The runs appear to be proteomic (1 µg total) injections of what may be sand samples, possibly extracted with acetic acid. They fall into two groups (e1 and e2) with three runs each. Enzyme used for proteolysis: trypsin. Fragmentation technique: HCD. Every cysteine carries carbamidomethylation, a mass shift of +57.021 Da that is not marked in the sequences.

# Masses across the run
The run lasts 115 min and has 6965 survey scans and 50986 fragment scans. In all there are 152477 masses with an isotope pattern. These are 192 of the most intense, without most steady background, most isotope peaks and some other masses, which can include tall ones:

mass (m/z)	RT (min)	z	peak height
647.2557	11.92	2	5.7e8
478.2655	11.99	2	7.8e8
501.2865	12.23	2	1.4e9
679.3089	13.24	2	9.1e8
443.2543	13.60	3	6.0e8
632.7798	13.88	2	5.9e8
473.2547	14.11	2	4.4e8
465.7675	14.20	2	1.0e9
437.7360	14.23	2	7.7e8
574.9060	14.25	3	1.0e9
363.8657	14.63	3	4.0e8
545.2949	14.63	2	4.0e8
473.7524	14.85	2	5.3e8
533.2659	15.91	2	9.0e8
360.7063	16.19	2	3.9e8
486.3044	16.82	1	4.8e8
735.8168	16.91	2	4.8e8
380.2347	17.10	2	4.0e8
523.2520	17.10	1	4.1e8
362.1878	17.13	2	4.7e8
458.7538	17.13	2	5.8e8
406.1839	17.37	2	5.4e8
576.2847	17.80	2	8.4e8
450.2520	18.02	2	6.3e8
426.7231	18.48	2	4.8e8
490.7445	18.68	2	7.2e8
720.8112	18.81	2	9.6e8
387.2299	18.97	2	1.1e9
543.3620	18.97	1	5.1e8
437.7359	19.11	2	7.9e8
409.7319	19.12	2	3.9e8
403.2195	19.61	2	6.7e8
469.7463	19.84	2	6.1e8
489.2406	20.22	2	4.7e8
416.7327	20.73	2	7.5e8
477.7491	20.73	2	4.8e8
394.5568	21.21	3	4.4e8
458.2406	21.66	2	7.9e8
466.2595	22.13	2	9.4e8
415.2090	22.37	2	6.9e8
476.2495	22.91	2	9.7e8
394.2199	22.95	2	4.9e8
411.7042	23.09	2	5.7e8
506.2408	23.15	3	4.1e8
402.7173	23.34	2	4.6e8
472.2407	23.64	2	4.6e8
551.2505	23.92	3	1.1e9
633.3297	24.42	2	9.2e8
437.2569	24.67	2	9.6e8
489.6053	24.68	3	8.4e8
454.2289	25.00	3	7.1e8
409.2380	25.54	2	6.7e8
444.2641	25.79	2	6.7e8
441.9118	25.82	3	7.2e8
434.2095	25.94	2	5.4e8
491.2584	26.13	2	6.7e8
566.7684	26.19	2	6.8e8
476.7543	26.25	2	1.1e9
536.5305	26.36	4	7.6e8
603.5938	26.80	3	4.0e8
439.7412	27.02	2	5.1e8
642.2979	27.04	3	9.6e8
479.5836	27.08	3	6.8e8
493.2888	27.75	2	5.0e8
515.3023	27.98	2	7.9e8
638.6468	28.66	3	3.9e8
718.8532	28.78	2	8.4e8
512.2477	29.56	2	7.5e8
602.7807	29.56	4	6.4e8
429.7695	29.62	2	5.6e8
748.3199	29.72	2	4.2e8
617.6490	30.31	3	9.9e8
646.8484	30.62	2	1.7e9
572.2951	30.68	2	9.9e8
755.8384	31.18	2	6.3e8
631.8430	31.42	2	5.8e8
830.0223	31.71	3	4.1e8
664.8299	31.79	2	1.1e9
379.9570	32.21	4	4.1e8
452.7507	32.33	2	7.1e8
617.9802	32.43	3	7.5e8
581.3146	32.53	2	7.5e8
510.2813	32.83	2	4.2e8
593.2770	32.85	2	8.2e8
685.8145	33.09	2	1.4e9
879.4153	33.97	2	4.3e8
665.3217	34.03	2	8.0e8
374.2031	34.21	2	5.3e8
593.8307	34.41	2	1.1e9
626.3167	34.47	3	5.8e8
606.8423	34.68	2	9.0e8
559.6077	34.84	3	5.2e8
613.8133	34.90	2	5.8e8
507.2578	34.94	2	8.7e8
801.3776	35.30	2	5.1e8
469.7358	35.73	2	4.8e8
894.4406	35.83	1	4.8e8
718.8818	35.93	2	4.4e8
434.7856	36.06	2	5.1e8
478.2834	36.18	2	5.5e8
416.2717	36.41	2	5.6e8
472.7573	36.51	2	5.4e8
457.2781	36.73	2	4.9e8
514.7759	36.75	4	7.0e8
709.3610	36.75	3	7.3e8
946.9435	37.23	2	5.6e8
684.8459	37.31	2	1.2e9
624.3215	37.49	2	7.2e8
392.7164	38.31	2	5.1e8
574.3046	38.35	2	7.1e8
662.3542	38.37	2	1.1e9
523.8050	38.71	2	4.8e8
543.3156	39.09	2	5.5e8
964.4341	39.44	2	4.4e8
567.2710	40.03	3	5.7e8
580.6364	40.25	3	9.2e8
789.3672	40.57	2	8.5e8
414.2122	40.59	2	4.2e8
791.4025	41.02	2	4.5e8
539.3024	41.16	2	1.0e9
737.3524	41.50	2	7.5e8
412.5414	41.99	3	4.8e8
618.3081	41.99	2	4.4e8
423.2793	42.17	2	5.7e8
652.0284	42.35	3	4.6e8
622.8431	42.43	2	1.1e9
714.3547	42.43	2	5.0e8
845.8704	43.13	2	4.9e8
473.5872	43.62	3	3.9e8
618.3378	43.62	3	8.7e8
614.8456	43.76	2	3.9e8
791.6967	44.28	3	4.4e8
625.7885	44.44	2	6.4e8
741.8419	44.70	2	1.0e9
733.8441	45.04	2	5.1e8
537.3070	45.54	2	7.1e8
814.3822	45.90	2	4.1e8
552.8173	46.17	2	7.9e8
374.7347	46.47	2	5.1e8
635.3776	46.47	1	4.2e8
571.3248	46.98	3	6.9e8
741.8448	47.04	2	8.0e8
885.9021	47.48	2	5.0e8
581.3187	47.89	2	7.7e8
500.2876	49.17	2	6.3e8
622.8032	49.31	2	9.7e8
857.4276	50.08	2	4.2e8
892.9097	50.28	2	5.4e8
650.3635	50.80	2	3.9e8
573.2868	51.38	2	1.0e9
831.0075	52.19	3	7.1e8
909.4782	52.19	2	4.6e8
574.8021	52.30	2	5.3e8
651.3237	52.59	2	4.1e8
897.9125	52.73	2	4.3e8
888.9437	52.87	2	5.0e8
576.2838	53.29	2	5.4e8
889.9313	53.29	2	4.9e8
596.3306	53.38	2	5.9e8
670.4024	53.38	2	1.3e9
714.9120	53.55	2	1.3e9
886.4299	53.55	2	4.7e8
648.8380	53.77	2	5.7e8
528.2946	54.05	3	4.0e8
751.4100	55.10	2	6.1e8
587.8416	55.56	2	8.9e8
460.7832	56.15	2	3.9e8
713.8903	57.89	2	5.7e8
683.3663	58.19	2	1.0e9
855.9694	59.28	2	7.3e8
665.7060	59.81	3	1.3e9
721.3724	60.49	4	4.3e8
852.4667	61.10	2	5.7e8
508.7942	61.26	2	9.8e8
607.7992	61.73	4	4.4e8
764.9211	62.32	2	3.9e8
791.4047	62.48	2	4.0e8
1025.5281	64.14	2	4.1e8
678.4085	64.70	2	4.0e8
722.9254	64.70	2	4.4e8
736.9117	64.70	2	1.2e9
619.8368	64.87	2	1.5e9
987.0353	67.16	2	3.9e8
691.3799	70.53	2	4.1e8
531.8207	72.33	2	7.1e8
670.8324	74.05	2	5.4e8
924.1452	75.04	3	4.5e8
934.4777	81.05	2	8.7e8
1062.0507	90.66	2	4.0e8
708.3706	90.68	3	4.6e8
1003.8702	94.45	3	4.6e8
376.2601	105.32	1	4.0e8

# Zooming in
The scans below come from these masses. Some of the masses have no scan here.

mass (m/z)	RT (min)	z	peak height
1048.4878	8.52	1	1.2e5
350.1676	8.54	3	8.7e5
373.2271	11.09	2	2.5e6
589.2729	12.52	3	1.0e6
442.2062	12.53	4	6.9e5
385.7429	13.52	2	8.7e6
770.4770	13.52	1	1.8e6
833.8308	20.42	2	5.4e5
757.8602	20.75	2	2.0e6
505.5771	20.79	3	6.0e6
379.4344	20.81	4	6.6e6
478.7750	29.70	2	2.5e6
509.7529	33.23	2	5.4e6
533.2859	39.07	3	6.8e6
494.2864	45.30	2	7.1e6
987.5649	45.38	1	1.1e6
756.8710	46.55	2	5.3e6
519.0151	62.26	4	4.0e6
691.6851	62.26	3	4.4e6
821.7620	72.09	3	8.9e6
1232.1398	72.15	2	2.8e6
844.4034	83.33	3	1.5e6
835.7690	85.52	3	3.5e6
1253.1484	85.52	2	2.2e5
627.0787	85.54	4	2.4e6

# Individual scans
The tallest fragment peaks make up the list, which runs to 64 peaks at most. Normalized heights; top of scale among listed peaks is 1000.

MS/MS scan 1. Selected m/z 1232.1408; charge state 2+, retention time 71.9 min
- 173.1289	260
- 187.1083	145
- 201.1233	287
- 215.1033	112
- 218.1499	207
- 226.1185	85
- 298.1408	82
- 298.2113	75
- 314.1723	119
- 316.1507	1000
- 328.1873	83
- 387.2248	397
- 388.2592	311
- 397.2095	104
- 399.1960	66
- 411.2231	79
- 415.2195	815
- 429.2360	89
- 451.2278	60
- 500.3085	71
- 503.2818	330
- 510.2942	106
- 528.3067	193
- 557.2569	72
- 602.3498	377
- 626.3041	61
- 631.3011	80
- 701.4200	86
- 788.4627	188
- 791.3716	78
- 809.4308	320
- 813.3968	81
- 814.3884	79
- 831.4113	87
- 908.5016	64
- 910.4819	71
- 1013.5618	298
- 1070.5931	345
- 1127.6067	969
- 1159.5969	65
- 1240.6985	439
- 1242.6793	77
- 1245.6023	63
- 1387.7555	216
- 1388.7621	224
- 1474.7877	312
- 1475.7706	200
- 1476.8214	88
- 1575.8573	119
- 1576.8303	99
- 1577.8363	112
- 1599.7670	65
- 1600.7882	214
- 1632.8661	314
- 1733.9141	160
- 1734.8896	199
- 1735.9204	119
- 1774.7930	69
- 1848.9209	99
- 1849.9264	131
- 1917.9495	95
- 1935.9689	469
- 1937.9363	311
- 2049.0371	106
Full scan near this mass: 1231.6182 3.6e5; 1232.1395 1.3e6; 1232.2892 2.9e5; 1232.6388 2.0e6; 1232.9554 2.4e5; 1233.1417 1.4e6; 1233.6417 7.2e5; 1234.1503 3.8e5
Assignment: TVDVISDTGTSFLGGPQSVVDGLAK
Confidence in the match: 99%
Annotation: 173.1289 [a2] | 187.1083 [internal-SV] | 201.1233 [b2] | 215.1033 [internal-VD] | 218.1499 [y2] | 226.1185 [internal-PQ] | 298.1408 [b3-18] | 314.1723 [internal-VDV] | 316.1507 [b3] | 328.1873 [internal-DVI] | 387.2248 [a4] | 388.2592 [y4] | 397.2095 [b4-18] | 415.2195 [b4] | 500.3085 [a5] | 503.2818 [y5] | 510.2942 [b5-18] | 528.3067 [b5] | 602.3498 [y6] | 701.4200 [y7] | 788.4627 [y8] | 813.3968 [b8-18] | 831.4113 [b8] | 1013.5618 [y10] | 1070.5931 [y11] | 1127.6067 [y12] | 1240.6985 [y13] | 1387.7555 [y14] | 1388.7621 [y14 isotope] | 1474.7877 [y15] | 1575.8573 [y16] | 1632.8661 [y17] | 1733.9141 [y18] | 1848.9209 [y19] | 1849.9264 [y19 isotope] | 1917.9495 [y20-18] | 1935.9689 [y20] | 2049.0371 [y21]

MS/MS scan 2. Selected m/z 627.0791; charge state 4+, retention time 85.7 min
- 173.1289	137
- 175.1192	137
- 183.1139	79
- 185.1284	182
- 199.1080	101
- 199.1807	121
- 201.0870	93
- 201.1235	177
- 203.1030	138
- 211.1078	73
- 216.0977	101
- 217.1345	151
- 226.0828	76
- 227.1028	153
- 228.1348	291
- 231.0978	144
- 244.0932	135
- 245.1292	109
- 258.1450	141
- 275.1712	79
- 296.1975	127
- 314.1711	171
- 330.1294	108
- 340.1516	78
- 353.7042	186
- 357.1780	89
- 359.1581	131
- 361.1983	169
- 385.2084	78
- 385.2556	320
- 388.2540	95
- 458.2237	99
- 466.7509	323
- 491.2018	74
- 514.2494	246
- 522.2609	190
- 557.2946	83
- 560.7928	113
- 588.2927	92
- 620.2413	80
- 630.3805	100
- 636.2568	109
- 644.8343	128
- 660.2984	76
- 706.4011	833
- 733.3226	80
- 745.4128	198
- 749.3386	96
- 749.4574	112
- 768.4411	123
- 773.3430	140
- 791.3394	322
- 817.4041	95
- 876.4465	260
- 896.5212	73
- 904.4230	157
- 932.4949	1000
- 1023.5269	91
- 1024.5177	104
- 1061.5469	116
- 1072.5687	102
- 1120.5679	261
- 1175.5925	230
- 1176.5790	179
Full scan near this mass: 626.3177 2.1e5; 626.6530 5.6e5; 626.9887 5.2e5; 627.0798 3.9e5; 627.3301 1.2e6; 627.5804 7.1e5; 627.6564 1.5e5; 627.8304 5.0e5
Assignment: TEQVMMALLSLINEPEPSHPIR
Confidence in the match: 99%
Annotation: 173.1289 [internal-LS-28] | 175.1192 [y1] | 183.1139 [internal-LS-18] | 185.1284 [internal-AL] | 199.1080 [internal-EP-28] | 201.1235 [internal-LS] | 203.1030 [a2] | 216.0977 [internal-NE-28] | 226.0828 [internal-NE-18] | 227.1028 [internal-EP] | 228.1348 [internal-QV] | 231.0978 [b2] | 244.0932 [internal-NE] | 353.7042 [y6^2] | 357.1780 [internal-EQV] | 359.1581 [b3] | 385.2556 [y3] | 458.2237 [b4] | 466.7509 [y8^2] | 522.2609 [y9-18^2] | 588.2927 [y10^2] | 644.8343 [y11^2] | 706.4011 [y6] | 773.3430 [b7-18] | 791.3394 [b7] | 904.4230 [b8] | 932.4949 [y8] | 1061.5469 [y9] | 1175.5925 [y10]

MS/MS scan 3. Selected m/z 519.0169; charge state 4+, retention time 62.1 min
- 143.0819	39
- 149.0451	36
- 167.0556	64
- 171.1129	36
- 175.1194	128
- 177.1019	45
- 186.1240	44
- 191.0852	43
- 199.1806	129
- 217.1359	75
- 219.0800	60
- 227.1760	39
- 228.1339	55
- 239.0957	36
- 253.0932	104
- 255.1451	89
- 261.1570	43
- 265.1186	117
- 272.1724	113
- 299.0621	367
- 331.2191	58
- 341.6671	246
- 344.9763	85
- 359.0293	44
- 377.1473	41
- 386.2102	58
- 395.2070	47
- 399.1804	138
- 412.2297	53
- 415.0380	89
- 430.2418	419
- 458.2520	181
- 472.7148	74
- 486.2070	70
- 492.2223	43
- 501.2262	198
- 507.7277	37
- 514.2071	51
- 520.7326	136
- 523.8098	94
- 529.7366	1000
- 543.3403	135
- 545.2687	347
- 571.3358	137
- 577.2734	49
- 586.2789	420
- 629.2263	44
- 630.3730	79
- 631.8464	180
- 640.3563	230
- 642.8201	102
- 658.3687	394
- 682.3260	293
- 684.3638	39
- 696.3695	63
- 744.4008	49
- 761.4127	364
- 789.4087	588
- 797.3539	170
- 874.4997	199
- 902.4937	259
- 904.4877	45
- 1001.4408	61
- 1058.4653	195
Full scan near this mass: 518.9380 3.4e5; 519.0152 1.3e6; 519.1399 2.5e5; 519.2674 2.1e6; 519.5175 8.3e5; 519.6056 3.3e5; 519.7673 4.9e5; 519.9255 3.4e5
Assignment: RPFGISMLIGGFDHDGTPR
Confidence in the match: 99%
Annotation: 171.1129 [internal-GI] | 175.1194 [y1] | 191.0852 [internal-SM-28] | 199.1806 [internal-LI-28] | 219.0800 [internal-SM] | 227.1760 [internal-LI] | 228.1339 [internal-IGG] | 253.0932 [internal-DH] | 255.1451 [y2-17] | 272.1724 [y2] | 341.6671 [y6^2] | 377.1473 [internal-GGFD] | 395.2070 [b7^2] | 399.1804 [y7^2] | 412.2297 [y4-18] | 430.2418 [y4] | 458.2520 [b4] | 472.7148 [y8^2] | 492.2223 [y9-18^2] | 501.2262 [y9^2] | 520.7326 [y10-18^2] | 529.7366 [y10^2] | 543.3403 [a5] | 545.2687 [y5] | 571.3358 [b5] | 577.2734 [y11-18^2] | 586.2789 [y11^2] | 630.3730 [a6] | 640.3563 [b6-18] | 642.8201 [y12^2] | 658.3687 [b6] | 682.3260 [y6] | 761.4127 [a7] | 789.4087 [b7] | 797.3539 [y7] | 874.4997 [a8] | 902.4937 [b8] | 1001.4408 [y9] | 1058.4653 [y10]

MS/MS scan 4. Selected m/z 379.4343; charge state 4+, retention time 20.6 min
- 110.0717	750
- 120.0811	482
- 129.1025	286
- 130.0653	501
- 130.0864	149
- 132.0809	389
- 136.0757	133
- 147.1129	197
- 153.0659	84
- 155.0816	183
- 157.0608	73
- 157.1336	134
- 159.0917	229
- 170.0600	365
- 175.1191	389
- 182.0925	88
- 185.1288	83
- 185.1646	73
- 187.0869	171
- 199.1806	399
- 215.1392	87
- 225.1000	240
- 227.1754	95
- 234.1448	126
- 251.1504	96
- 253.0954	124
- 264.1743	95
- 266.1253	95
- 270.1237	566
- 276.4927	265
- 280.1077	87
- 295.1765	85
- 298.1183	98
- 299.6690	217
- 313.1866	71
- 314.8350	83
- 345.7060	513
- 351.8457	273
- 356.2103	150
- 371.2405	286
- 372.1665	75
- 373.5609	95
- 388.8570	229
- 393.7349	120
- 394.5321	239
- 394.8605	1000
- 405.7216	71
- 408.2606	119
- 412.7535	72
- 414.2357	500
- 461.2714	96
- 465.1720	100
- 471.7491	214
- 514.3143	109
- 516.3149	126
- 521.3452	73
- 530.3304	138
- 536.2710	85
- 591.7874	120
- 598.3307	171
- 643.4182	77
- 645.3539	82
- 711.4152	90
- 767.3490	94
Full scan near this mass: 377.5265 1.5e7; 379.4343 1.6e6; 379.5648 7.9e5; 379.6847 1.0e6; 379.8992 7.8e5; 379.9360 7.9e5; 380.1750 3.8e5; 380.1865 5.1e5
Assignment: EWQEDHYRPVR
Confidence in the match: 99%
Annotation: 110.0717 [H immonium] | 136.0757 [Y immonium] | 159.0917 [W immonium] | 175.1191 [y1] | 264.1743 [y4^2] | 276.4927 [y6^3] | 298.1183 [b2-18] | 314.8350 [y7^3] | 345.7060 [y5^2] | 371.2405 [y3] | 405.7216 [y6-17^2] | 414.2357 [y6^2] | 471.7491 [y7^2] | 536.2710 [y8^2] | 591.7874 [y9-17^2]

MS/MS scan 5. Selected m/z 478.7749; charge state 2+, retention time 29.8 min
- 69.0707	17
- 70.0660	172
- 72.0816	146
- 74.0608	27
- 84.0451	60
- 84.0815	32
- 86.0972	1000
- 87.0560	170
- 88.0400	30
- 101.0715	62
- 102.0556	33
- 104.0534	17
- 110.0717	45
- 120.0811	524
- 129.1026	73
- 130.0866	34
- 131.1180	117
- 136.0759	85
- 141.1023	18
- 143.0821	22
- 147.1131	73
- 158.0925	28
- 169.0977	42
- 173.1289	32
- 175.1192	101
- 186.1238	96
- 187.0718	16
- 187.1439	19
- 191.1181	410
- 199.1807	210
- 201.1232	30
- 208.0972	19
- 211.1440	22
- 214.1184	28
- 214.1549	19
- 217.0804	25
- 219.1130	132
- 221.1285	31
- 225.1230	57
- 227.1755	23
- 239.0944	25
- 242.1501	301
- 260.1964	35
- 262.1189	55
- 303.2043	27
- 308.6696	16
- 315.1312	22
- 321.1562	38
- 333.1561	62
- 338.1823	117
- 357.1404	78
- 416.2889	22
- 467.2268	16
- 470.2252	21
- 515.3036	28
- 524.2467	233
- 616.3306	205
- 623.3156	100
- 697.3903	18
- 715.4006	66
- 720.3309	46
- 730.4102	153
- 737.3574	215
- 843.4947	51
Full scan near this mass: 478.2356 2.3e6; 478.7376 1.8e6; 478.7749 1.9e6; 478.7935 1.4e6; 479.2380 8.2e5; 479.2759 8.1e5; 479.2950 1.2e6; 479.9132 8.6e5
Assignment: LQVPGSDLK
Confidence in the match: 98%
Annotation: 70.0660 [P immonium] | 72.0816 [V immonium] | 84.0451 [Q-17 immonium] | 84.0815 [K-17 immonium] | 86.0972 [L/I immonium] | 88.0400 [D immonium] | 101.0715 [Q immonium] | 129.1026 [y1-18] | 130.0866 [y1-17] | 147.1131 [y1] | 214.1549 [a2] | 225.1230 [b2-17] | 242.1501 [b2] | 260.1964 [y2] | 308.6696 [y6^2] | 357.1404 [internal-PGSD] | 470.2252 [internal-PGSDL] | 616.3306 [y6] | 697.3903 [y7-18] | 715.4006 [y7]
Probable second peptide in the scan: AFNVGEYR, 2+, precursor 478.24. Ions: 175.1192 [y1] | 219.1130 [b2] | 333.1561 [b3] | 338.1823 [y2] | 467.2268 [y3] | 524.2467 [y4] | 623.3156 [y5] | 737.3574 [y6]

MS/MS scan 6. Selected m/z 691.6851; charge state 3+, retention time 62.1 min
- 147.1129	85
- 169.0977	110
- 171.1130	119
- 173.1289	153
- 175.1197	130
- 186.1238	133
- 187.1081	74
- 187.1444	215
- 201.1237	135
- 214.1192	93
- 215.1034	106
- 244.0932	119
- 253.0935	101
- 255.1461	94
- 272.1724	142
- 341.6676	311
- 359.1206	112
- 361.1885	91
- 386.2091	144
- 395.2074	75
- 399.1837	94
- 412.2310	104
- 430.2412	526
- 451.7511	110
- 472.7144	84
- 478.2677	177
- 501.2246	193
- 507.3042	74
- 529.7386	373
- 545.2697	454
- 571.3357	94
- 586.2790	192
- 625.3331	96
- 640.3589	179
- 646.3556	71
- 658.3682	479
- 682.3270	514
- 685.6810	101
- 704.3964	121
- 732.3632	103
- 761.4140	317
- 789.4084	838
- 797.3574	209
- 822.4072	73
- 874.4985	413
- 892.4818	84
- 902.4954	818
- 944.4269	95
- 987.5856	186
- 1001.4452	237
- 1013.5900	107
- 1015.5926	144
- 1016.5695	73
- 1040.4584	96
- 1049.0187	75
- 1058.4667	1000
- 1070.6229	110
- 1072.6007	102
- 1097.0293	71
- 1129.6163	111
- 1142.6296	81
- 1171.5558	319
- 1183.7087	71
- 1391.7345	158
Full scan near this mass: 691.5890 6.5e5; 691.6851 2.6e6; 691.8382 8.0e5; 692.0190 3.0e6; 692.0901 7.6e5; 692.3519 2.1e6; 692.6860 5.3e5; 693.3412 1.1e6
Same neutral mass as scan 3, at another charge and at about the same time. The peaks in common include that scan's y7, y7^2, y8^2, y9, y9^2, y10, y10^2 and y11^2.
Assignment: RPFGISMLIGGFDHDGTPR
Confidence in the match: 99%
Annotation: 171.1130 [internal-GI] | 173.1289 [internal-IS-28] | 175.1197 [y1] | 201.1237 [internal-IS] | 253.0935 [internal-DH] | 255.1461 [y2-17] | 272.1724 [y2] | 341.6676 [y6^2] | 395.2074 [b7^2] | 399.1837 [y7^2] | 412.2310 [y4-18] | 430.2412 [y4] | 451.7511 [b8^2] | 472.7144 [y8^2] | 501.2246 [y9^2] | 529.7386 [y10^2] | 545.2697 [y5] | 571.3357 [b5] | 586.2790 [y11^2] | 640.3589 [b6-18] | 658.3682 [b6] | 682.3270 [y6] | 685.6810 [precursor-18^3] | 761.4140 [a7] | 789.4084 [b7] | 797.3574 [y7] | 822.4072 [b15^2] | 874.4985 [a8] | 902.4954 [b8] | 944.4269 [y8] | 1001.4452 [y9] | 1040.4584 [y10-18] | 1058.4667 [y10] | 1072.6007 [b10] | 1129.6163 [b11] | 1171.5558 [y11]

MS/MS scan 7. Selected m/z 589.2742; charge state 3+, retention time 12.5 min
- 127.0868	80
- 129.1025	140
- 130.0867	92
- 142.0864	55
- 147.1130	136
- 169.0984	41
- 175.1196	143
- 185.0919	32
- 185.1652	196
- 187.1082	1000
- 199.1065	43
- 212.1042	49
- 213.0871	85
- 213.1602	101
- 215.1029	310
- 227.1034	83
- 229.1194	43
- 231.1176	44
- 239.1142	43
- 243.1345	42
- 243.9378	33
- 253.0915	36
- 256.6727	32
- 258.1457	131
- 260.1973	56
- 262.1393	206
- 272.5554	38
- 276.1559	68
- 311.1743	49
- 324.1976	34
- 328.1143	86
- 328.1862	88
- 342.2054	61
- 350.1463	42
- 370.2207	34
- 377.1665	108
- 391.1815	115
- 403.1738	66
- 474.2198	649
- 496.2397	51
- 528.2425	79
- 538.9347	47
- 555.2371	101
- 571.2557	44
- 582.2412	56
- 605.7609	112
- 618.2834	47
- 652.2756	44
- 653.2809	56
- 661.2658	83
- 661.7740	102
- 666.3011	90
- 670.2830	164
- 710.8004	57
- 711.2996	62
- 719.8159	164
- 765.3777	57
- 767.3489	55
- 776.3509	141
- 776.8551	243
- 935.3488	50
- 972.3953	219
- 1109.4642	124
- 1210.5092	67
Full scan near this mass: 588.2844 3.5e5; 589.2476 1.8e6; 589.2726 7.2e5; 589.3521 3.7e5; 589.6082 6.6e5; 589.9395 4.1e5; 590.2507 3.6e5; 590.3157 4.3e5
Assignment: DVLVETHSNNEHDEK
Confidence in the match: 99%
Annotation: 129.1025 [y1-18] | 130.0867 [y1-17] | 147.1130 [y1] | 185.1652 [internal-VL-28] | 187.1082 [a2] | 213.1602 [internal-VL] | 215.1029 [b2] | 229.1194 [internal-VE] | 239.1142 [internal-TH] | 253.0915 [internal-HD] | 258.1457 [y2-18] | 276.1559 [y2] | 328.1862 [b3] | 342.2054 [internal-LVE] | 377.1665 [y6-18^2] | 391.1815 [y3] | 528.2425 [y4] | 555.2371 [y9^2] | 605.7609 [y10^2] | 661.2658 [y11-18^2] | 661.7740 [y11-17^2] | 670.2830 [y11^2] | 710.8004 [y12-18^2] | 711.2996 [y12-17^2] | 719.8159 [y12^2] | 767.3489 [y13-18^2] | 776.3509 [y13^2] | 776.8551 [y13^2 isotope] | 972.3953 [y8] | 1109.4642 [y9] | 1210.5092 [y10]

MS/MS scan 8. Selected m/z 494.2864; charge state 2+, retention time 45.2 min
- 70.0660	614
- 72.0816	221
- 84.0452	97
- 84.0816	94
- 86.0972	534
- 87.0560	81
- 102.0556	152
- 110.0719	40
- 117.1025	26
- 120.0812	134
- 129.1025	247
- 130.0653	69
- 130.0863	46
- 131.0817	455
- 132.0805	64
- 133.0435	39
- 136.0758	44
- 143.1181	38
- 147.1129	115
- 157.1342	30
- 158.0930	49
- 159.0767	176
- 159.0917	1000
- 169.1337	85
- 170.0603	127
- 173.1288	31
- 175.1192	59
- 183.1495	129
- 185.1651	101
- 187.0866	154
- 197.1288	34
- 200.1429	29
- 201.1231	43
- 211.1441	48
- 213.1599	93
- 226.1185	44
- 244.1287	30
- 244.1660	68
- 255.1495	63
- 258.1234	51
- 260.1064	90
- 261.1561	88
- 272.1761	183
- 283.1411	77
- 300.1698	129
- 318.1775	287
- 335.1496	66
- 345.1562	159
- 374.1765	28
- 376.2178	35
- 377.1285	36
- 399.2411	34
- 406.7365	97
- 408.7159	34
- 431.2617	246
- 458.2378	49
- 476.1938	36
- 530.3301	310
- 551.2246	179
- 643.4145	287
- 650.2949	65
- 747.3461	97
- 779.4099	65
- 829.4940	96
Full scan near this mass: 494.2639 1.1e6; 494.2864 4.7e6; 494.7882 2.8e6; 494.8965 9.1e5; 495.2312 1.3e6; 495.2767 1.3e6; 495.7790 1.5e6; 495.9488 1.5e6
Assignment: SAWLVIGNK
Confidence in the match: 99%
Annotation: 72.0816 [V immonium] | 84.0816 [K-17 immonium] | 86.0972 [L/I immonium] | 87.0560 [N immonium] | 129.1025 [y1-18] | 130.0863 [y1-17] | 131.0817 [a2] | 147.1129 [y1] | 159.0767 [b2] | 159.0917 [W immonium] | 185.1651 [internal-LV-28] | 213.1599 [internal-LV] | 244.1287 [y2-17] | 258.1234 [internal-AW] | 261.1561 [y2] | 272.1761 [internal-WL-28] | 300.1698 [internal-WL] | 318.1775 [y3] | 345.1562 [b3] | 399.2411 [internal-WLV] | 406.7365 [y7-17^2] | 431.2617 [y4] | 458.2378 [b4] | 530.3301 [y5] | 643.4145 [y6] | 829.4940 [y7]

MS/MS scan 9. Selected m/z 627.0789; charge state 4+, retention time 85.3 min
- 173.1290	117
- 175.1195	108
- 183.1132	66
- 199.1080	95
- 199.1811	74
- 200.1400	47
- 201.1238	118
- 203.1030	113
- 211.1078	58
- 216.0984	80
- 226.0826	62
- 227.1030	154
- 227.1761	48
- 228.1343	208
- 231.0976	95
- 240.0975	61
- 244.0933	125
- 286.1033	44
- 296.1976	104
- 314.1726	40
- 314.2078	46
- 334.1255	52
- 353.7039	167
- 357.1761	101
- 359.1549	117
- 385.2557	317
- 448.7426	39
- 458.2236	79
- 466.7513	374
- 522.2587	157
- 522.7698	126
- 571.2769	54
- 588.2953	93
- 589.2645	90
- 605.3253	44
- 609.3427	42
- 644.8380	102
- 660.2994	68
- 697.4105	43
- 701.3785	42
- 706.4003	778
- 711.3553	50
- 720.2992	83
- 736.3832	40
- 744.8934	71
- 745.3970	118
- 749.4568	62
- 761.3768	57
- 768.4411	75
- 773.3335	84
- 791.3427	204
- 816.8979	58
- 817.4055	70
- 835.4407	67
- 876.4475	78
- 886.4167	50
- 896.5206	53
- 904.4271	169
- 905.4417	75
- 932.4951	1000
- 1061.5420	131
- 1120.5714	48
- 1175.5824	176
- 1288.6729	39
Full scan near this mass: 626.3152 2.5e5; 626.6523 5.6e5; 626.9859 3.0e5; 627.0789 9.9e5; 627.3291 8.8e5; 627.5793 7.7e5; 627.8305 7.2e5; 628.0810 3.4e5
Same precursor as scan 2 and at about the same time. Shared peaks include scan 2's y6, y6^2, y8, y8^2, y9, y10, y10^2 and y11^2.
Assignment: TEQVMMALLSLINEPEPSHPIR
Confidence in the match: 99%
Annotation: 173.1290 [internal-LS-28] | 175.1195 [y1] | 183.1132 [internal-LS-18] | 199.1080 [internal-EP-28] | 199.1811 [internal-LL-28] | 200.1400 [internal-QV-28] | 201.1238 [internal-LS] | 203.1030 [a2] | 216.0984 [internal-NE-28] | 226.0826 [internal-NE-18] | 227.1030 [internal-EP] | 227.1761 [internal-LL] | 228.1343 [internal-QV] | 231.0976 [b2] | 244.0933 [internal-NE] | 296.1976 [internal-LLS-18] | 314.2078 [internal-LLS] | 334.1255 [internal-MMA] | 353.7039 [y6^2] | 357.1761 [internal-EQV] | 359.1549 [b3] | 385.2557 [y3] | 458.2236 [b4] | 466.7513 [y8^2] | 588.2953 [y10^2] | 589.2645 [b5] | 609.3427 [y5] | 644.8380 [y11^2] | 701.3785 [y12^2] | 706.4003 [y6] | 720.2992 [b6] | 736.3832 [y13-17^2] | 744.8934 [y13^2] | 745.3970 [y13^2 isotope] | 773.3335 [b7-18] | 791.3427 [b7] | 835.4407 [y7] | 886.4167 [b8-18] | 904.4271 [b8] | 932.4951 [y8] | 1061.5420 [y9] | 1175.5824 [y10] | 1288.6729 [y11]

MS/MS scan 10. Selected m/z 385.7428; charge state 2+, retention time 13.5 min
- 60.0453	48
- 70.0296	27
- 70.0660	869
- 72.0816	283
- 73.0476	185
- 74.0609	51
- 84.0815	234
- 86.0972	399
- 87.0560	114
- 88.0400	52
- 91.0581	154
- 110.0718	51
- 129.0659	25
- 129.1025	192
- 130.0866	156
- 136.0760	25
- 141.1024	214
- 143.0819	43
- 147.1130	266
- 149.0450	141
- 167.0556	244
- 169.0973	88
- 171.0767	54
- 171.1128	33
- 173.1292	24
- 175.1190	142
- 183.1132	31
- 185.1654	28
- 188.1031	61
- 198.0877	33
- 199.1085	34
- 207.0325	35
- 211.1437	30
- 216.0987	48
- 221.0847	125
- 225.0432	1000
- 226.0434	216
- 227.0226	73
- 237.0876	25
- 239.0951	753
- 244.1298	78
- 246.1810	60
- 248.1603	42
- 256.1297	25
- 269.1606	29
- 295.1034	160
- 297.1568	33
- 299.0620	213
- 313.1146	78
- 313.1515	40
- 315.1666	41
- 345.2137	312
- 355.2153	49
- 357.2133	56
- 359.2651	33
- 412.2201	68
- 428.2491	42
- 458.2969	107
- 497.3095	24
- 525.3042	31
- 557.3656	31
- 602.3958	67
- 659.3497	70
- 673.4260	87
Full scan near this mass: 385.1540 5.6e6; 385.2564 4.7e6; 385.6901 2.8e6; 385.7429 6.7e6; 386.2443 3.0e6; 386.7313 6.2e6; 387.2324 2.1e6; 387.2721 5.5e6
Assignment: PASGVLVK
Confidence in the match: 90%
Annotation: 60.0453 [S immonium] | 70.0660 [P immonium] | 72.0816 [V immonium] | 84.0815 [K-17 immonium] | 86.0972 [L/I immonium] | 129.1025 [y1-18] | 130.0866 [y1-17] | 141.1024 [a2] | 147.1130 [y1] | 169.0973 [b2] | 198.0877 [internal-ASG-18] | 216.0987 [internal-ASG] | 244.1298 [internal-SGV] | 246.1810 [y2] | 256.1297 [b3] | 313.1515 [b4] | 315.1666 [internal-ASGV] | 357.2133 [internal-SGVL] | 359.2651 [y3] | 412.2201 [b5] | 497.3095 [a6] | 525.3042 [b6] | 673.4260 [y7]

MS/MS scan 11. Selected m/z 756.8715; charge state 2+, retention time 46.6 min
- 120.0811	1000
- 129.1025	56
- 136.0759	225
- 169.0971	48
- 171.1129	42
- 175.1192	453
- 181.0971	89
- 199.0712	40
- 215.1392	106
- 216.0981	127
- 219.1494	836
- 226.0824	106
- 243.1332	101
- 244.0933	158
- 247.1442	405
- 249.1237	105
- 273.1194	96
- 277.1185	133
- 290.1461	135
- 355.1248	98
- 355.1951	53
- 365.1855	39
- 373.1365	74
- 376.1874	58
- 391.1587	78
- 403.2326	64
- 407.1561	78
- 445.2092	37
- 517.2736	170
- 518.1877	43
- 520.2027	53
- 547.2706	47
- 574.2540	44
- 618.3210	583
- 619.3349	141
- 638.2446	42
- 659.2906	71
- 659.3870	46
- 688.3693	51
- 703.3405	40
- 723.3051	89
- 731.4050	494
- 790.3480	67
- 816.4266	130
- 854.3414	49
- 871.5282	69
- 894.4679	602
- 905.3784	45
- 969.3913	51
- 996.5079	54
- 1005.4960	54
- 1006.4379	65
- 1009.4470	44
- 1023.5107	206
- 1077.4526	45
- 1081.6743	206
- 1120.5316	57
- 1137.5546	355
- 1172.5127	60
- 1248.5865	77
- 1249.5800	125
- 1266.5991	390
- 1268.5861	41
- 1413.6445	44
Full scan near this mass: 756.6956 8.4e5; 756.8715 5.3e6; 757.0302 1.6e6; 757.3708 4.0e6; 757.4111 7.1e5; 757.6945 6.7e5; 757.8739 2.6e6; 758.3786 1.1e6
Assignment: VFENEYITNIDR
Confidence in the match: 99%
Annotation: 120.0811 [F immonium] | 136.0759 [Y immonium] | 175.1192 [y1] | 215.1392 [internal-IT] | 216.0981 [internal-TN] | 219.1494 [a2] | 226.0824 [internal-EN-18] | 244.0933 [internal-EN] | 247.1442 [b2] | 249.1237 [internal-FE-28] | 273.1194 [y2-17] | 277.1185 [internal-FE] | 290.1461 [y2] | 355.1248 [internal-ENE-18] | 373.1365 [internal-ENE] | 376.1874 [b3] | 391.1587 [internal-FEN] | 403.2326 [y3] | 407.1561 [internal-NEY] | 517.2736 [y4] | 520.2027 [internal-FENE] | 618.3210 [y5] | 731.4050 [y6] | 894.4679 [y7] | 1005.4960 [y8-18] | 1023.5107 [y8] | 1120.5316 [y9-17] | 1137.5546 [y9] | 1248.5865 [y10-18] | 1249.5800 [y10-17] | 1266.5991 [y10]

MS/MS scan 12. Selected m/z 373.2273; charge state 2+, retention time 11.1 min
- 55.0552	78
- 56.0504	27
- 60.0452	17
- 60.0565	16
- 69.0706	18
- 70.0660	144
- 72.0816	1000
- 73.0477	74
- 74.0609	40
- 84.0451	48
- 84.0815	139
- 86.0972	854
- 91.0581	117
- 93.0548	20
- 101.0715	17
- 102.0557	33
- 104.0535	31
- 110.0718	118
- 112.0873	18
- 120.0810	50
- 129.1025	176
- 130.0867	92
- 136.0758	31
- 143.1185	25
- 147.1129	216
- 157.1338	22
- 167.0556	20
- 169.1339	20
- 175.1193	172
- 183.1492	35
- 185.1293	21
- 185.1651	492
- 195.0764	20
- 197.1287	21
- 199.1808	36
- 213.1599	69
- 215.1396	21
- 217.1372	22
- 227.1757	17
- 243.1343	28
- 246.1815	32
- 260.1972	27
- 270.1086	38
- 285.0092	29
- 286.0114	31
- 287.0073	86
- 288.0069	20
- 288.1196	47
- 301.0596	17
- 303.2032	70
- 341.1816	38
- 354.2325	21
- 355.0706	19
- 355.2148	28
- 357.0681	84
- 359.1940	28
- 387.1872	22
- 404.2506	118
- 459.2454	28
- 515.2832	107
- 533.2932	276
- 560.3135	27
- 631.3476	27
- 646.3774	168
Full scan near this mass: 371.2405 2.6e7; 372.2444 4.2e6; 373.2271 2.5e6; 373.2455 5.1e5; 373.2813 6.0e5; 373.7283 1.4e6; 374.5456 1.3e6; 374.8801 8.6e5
Assignment: VIETGVK
Confidence in the match: 99%
Annotation: 72.0816 [V immonium] | 74.0609 [T immonium] | 84.0451 [E-18 immonium] | 84.0815 [K-17 immonium] | 86.0972 [L/I immonium] | 102.0557 [E immonium] | 129.1025 [y1-18] | 130.0867 [y1-17] | 147.1129 [y1] | 185.1651 [a2] | 213.1599 [b2] | 215.1396 [internal-IE-28] | 243.1343 [internal-IE] | 246.1815 [y2] | 270.1086 [internal-ETG-18] | 288.1196 [internal-ETG] | 303.2032 [y3] | 387.1872 [internal-ETGV] | 404.2506 [y4] | 515.2832 [y5-18] | 533.2932 [y5] | 646.3774 [y6]

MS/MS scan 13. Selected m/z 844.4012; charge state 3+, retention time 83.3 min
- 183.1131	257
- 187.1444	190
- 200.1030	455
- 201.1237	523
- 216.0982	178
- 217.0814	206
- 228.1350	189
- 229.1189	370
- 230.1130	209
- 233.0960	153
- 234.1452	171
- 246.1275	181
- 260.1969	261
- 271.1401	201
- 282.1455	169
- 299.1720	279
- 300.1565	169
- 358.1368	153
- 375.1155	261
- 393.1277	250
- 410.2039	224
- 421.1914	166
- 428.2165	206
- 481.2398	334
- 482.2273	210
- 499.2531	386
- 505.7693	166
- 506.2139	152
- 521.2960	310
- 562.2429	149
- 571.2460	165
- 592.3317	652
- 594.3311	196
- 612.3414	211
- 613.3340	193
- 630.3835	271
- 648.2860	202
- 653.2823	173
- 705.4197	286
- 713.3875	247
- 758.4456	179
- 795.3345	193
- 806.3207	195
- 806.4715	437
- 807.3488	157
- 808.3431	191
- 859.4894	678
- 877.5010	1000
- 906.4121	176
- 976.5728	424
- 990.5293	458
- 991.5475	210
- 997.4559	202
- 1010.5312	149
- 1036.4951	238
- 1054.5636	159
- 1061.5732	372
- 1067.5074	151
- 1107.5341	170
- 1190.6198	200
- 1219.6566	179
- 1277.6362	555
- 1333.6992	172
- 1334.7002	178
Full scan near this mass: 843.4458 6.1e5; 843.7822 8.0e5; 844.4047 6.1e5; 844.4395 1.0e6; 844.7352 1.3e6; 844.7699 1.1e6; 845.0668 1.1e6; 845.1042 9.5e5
Assignment: MTCLFCLNTLSEAMTQEQILK
Confidence in the match: 90%
Annotation: 187.1444 [y3^2] | 233.0960 [b2] | 260.1969 [y2] | 375.1155 [b3-18] | 393.1277 [b3] | 421.1914 [internal-CLF] | 499.2531 [internal-QEQI] | 506.2139 [b4] | 630.3835 [y5] | 653.2823 [b5] | 758.4456 [y6] | 859.4894 [y7] | 990.5293 [y8] | 1061.5732 [y9] | 1190.6198 [y10] | 1277.6362 [y11]

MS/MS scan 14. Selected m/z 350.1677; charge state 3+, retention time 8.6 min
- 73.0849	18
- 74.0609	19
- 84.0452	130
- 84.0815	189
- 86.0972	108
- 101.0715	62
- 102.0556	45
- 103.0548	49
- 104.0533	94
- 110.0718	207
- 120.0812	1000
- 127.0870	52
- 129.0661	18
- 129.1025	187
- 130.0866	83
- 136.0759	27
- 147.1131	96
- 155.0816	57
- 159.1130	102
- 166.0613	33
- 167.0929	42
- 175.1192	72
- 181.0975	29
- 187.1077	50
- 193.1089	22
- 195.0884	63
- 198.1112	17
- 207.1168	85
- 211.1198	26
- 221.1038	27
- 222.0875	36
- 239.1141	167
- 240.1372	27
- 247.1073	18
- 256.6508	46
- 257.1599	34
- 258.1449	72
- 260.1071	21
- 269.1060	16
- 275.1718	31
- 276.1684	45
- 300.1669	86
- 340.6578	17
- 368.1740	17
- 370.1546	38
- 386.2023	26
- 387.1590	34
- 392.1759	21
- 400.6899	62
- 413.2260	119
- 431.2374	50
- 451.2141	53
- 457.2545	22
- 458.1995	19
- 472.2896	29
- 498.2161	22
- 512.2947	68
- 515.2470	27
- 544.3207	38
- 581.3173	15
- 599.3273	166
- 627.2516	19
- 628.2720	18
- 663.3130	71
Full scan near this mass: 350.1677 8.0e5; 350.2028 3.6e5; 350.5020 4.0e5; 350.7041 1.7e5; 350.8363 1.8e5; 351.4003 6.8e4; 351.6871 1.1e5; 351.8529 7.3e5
Assignment: FTHMQEQK
Confidence in the match: 99%
Annotation: 74.0609 [y1^2] | 84.0452 [E-18 immonium] | 84.0815 [K-17 immonium] | 101.0715 [Q immonium] | 102.0556 [E immonium] | 104.0533 [M immonium] | 110.0718 [H immonium] | 120.0812 [F immonium] | 129.1025 [y1-18] | 130.0866 [y1-17] | 147.1131 [y1] | 211.1198 [internal-TH-28] | 221.1038 [internal-TH-18] | 239.1141 [internal-TH] | 257.1599 [y2-18] | 258.1449 [y2-17] | 260.1071 [internal-MQ] | 269.1060 [internal-HM] | 275.1718 [y2] | 368.1740 [b3-18] | 370.1546 [internal-THM] | 386.2023 [y3-18] | 392.1759 [y6-17^2] | 400.6899 [y6^2] | 451.2141 [y7^2] | 498.2161 [internal-THMQ] | 515.2470 [y4-17] | 663.3130 [y5]

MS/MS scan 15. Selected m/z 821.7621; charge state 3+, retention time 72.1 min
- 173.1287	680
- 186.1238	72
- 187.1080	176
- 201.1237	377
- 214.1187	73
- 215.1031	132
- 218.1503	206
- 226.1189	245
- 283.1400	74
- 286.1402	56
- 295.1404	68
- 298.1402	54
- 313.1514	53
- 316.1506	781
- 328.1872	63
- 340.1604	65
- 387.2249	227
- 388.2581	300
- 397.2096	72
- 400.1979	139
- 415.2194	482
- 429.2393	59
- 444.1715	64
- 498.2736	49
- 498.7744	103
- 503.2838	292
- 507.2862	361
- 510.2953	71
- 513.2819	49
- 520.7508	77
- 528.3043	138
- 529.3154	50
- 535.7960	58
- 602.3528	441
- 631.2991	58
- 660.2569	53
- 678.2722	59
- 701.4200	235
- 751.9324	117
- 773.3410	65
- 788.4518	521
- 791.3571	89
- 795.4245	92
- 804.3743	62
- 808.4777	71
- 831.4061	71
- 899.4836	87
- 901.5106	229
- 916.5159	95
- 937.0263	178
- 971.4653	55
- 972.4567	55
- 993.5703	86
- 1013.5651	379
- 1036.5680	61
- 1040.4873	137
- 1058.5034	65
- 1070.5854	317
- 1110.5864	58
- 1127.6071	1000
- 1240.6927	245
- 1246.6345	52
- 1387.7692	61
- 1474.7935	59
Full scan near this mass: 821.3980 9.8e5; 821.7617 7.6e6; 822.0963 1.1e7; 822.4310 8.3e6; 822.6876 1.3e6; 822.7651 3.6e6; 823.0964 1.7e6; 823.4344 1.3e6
Same neutral mass as scan 1, in a different charge state and at about the same time. Shared peaks include scan 1's y7, y8, y10, y11, y12, y13, y14 and y15.
Assignment: TVDVISDTGTSFLGGPQSVVDGLAK
Confidence in the match: 99%
Annotation: 173.1287 [a2] | 187.1080 [internal-SV] | 201.1237 [b2] | 215.1031 [internal-VD] | 218.1503 [y2] | 226.1189 [internal-PQ] | 283.1400 [internal-GPQ] | 286.1402 [internal-DGL] | 295.1404 [internal-PQS-18] | 298.1402 [b3-18] | 313.1514 [internal-PQS] | 316.1506 [b3] | 328.1872 [internal-DVI] | 340.1604 [internal-GGPQ] | 387.2249 [a4] | 388.2581 [y4] | 397.2096 [b4-18] | 415.2194 [b4] | 498.7744 [y10-17^2] | 503.2838 [y5] | 507.2862 [y10^2] | 510.2953 [b5-18] | 528.3043 [b5] | 535.7960 [y11^2] | 602.3528 [y6] | 701.4200 [y7] | 788.4518 [y8] | 831.4061 [b8] | 899.4836 [y9-17] | 916.5159 [y9] | 971.4653 [b10-18] | 1013.5651 [y10] | 1058.5034 [b11-18] | 1070.5854 [y11] | 1110.5864 [y12-17] | 1127.6071 [y12] | 1240.6927 [y13] | 1387.7692 [y14] | 1474.7935 [y15]

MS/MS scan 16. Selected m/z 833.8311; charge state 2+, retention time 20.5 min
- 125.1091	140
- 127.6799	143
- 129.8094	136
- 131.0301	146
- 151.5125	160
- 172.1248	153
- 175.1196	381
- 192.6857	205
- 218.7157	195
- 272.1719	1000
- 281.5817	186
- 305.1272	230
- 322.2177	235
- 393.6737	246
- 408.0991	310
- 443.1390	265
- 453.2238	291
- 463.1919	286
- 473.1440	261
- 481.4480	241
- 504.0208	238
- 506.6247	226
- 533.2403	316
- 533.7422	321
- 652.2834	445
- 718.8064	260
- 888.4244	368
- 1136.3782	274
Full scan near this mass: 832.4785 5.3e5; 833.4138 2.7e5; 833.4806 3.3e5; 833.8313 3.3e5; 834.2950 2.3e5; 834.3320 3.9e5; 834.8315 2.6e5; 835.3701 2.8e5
Assignment: unassigned

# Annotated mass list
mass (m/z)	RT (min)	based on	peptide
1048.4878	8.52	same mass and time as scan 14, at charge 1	FTHMQEQK
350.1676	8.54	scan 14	FTHMQEQK
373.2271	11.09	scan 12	VIETGVK
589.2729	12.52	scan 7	DVLVETHSNNEHDEK
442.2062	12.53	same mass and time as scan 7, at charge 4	DVLVETHSNNEHDEK
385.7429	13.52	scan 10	PASGVLVK
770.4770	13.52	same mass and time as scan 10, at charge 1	PASGVLVK
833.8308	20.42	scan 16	unknown
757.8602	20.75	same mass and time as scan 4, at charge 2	EWQEDHYRPVR
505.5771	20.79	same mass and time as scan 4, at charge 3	EWQEDHYRPVR
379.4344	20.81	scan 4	EWQEDHYRPVR
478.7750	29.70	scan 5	LQVPGSDLK
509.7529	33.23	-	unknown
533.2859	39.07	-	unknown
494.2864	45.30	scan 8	SAWLVIGNK
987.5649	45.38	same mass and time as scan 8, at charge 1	SAWLVIGNK
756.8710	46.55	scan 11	VFENEYITNIDR
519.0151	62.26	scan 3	RPFGISMLIGGFDHDGTPR
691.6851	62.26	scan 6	RPFGISMLIGGFDHDGTPR
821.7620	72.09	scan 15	TVDVISDTGTSFLGGPQSVVDGLAK
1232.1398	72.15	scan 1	TVDVISDTGTSFLGGPQSVVDGLAK
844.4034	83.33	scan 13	MTCLFCLNTLSEAMTQEQILK
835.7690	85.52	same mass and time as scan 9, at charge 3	TEQVMMALLSLINEPEPSHPIR
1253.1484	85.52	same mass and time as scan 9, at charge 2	TEQVMMALLSLINEPEPSHPIR
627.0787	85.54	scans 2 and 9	TEQVMMALLSLINEPEPSHPIR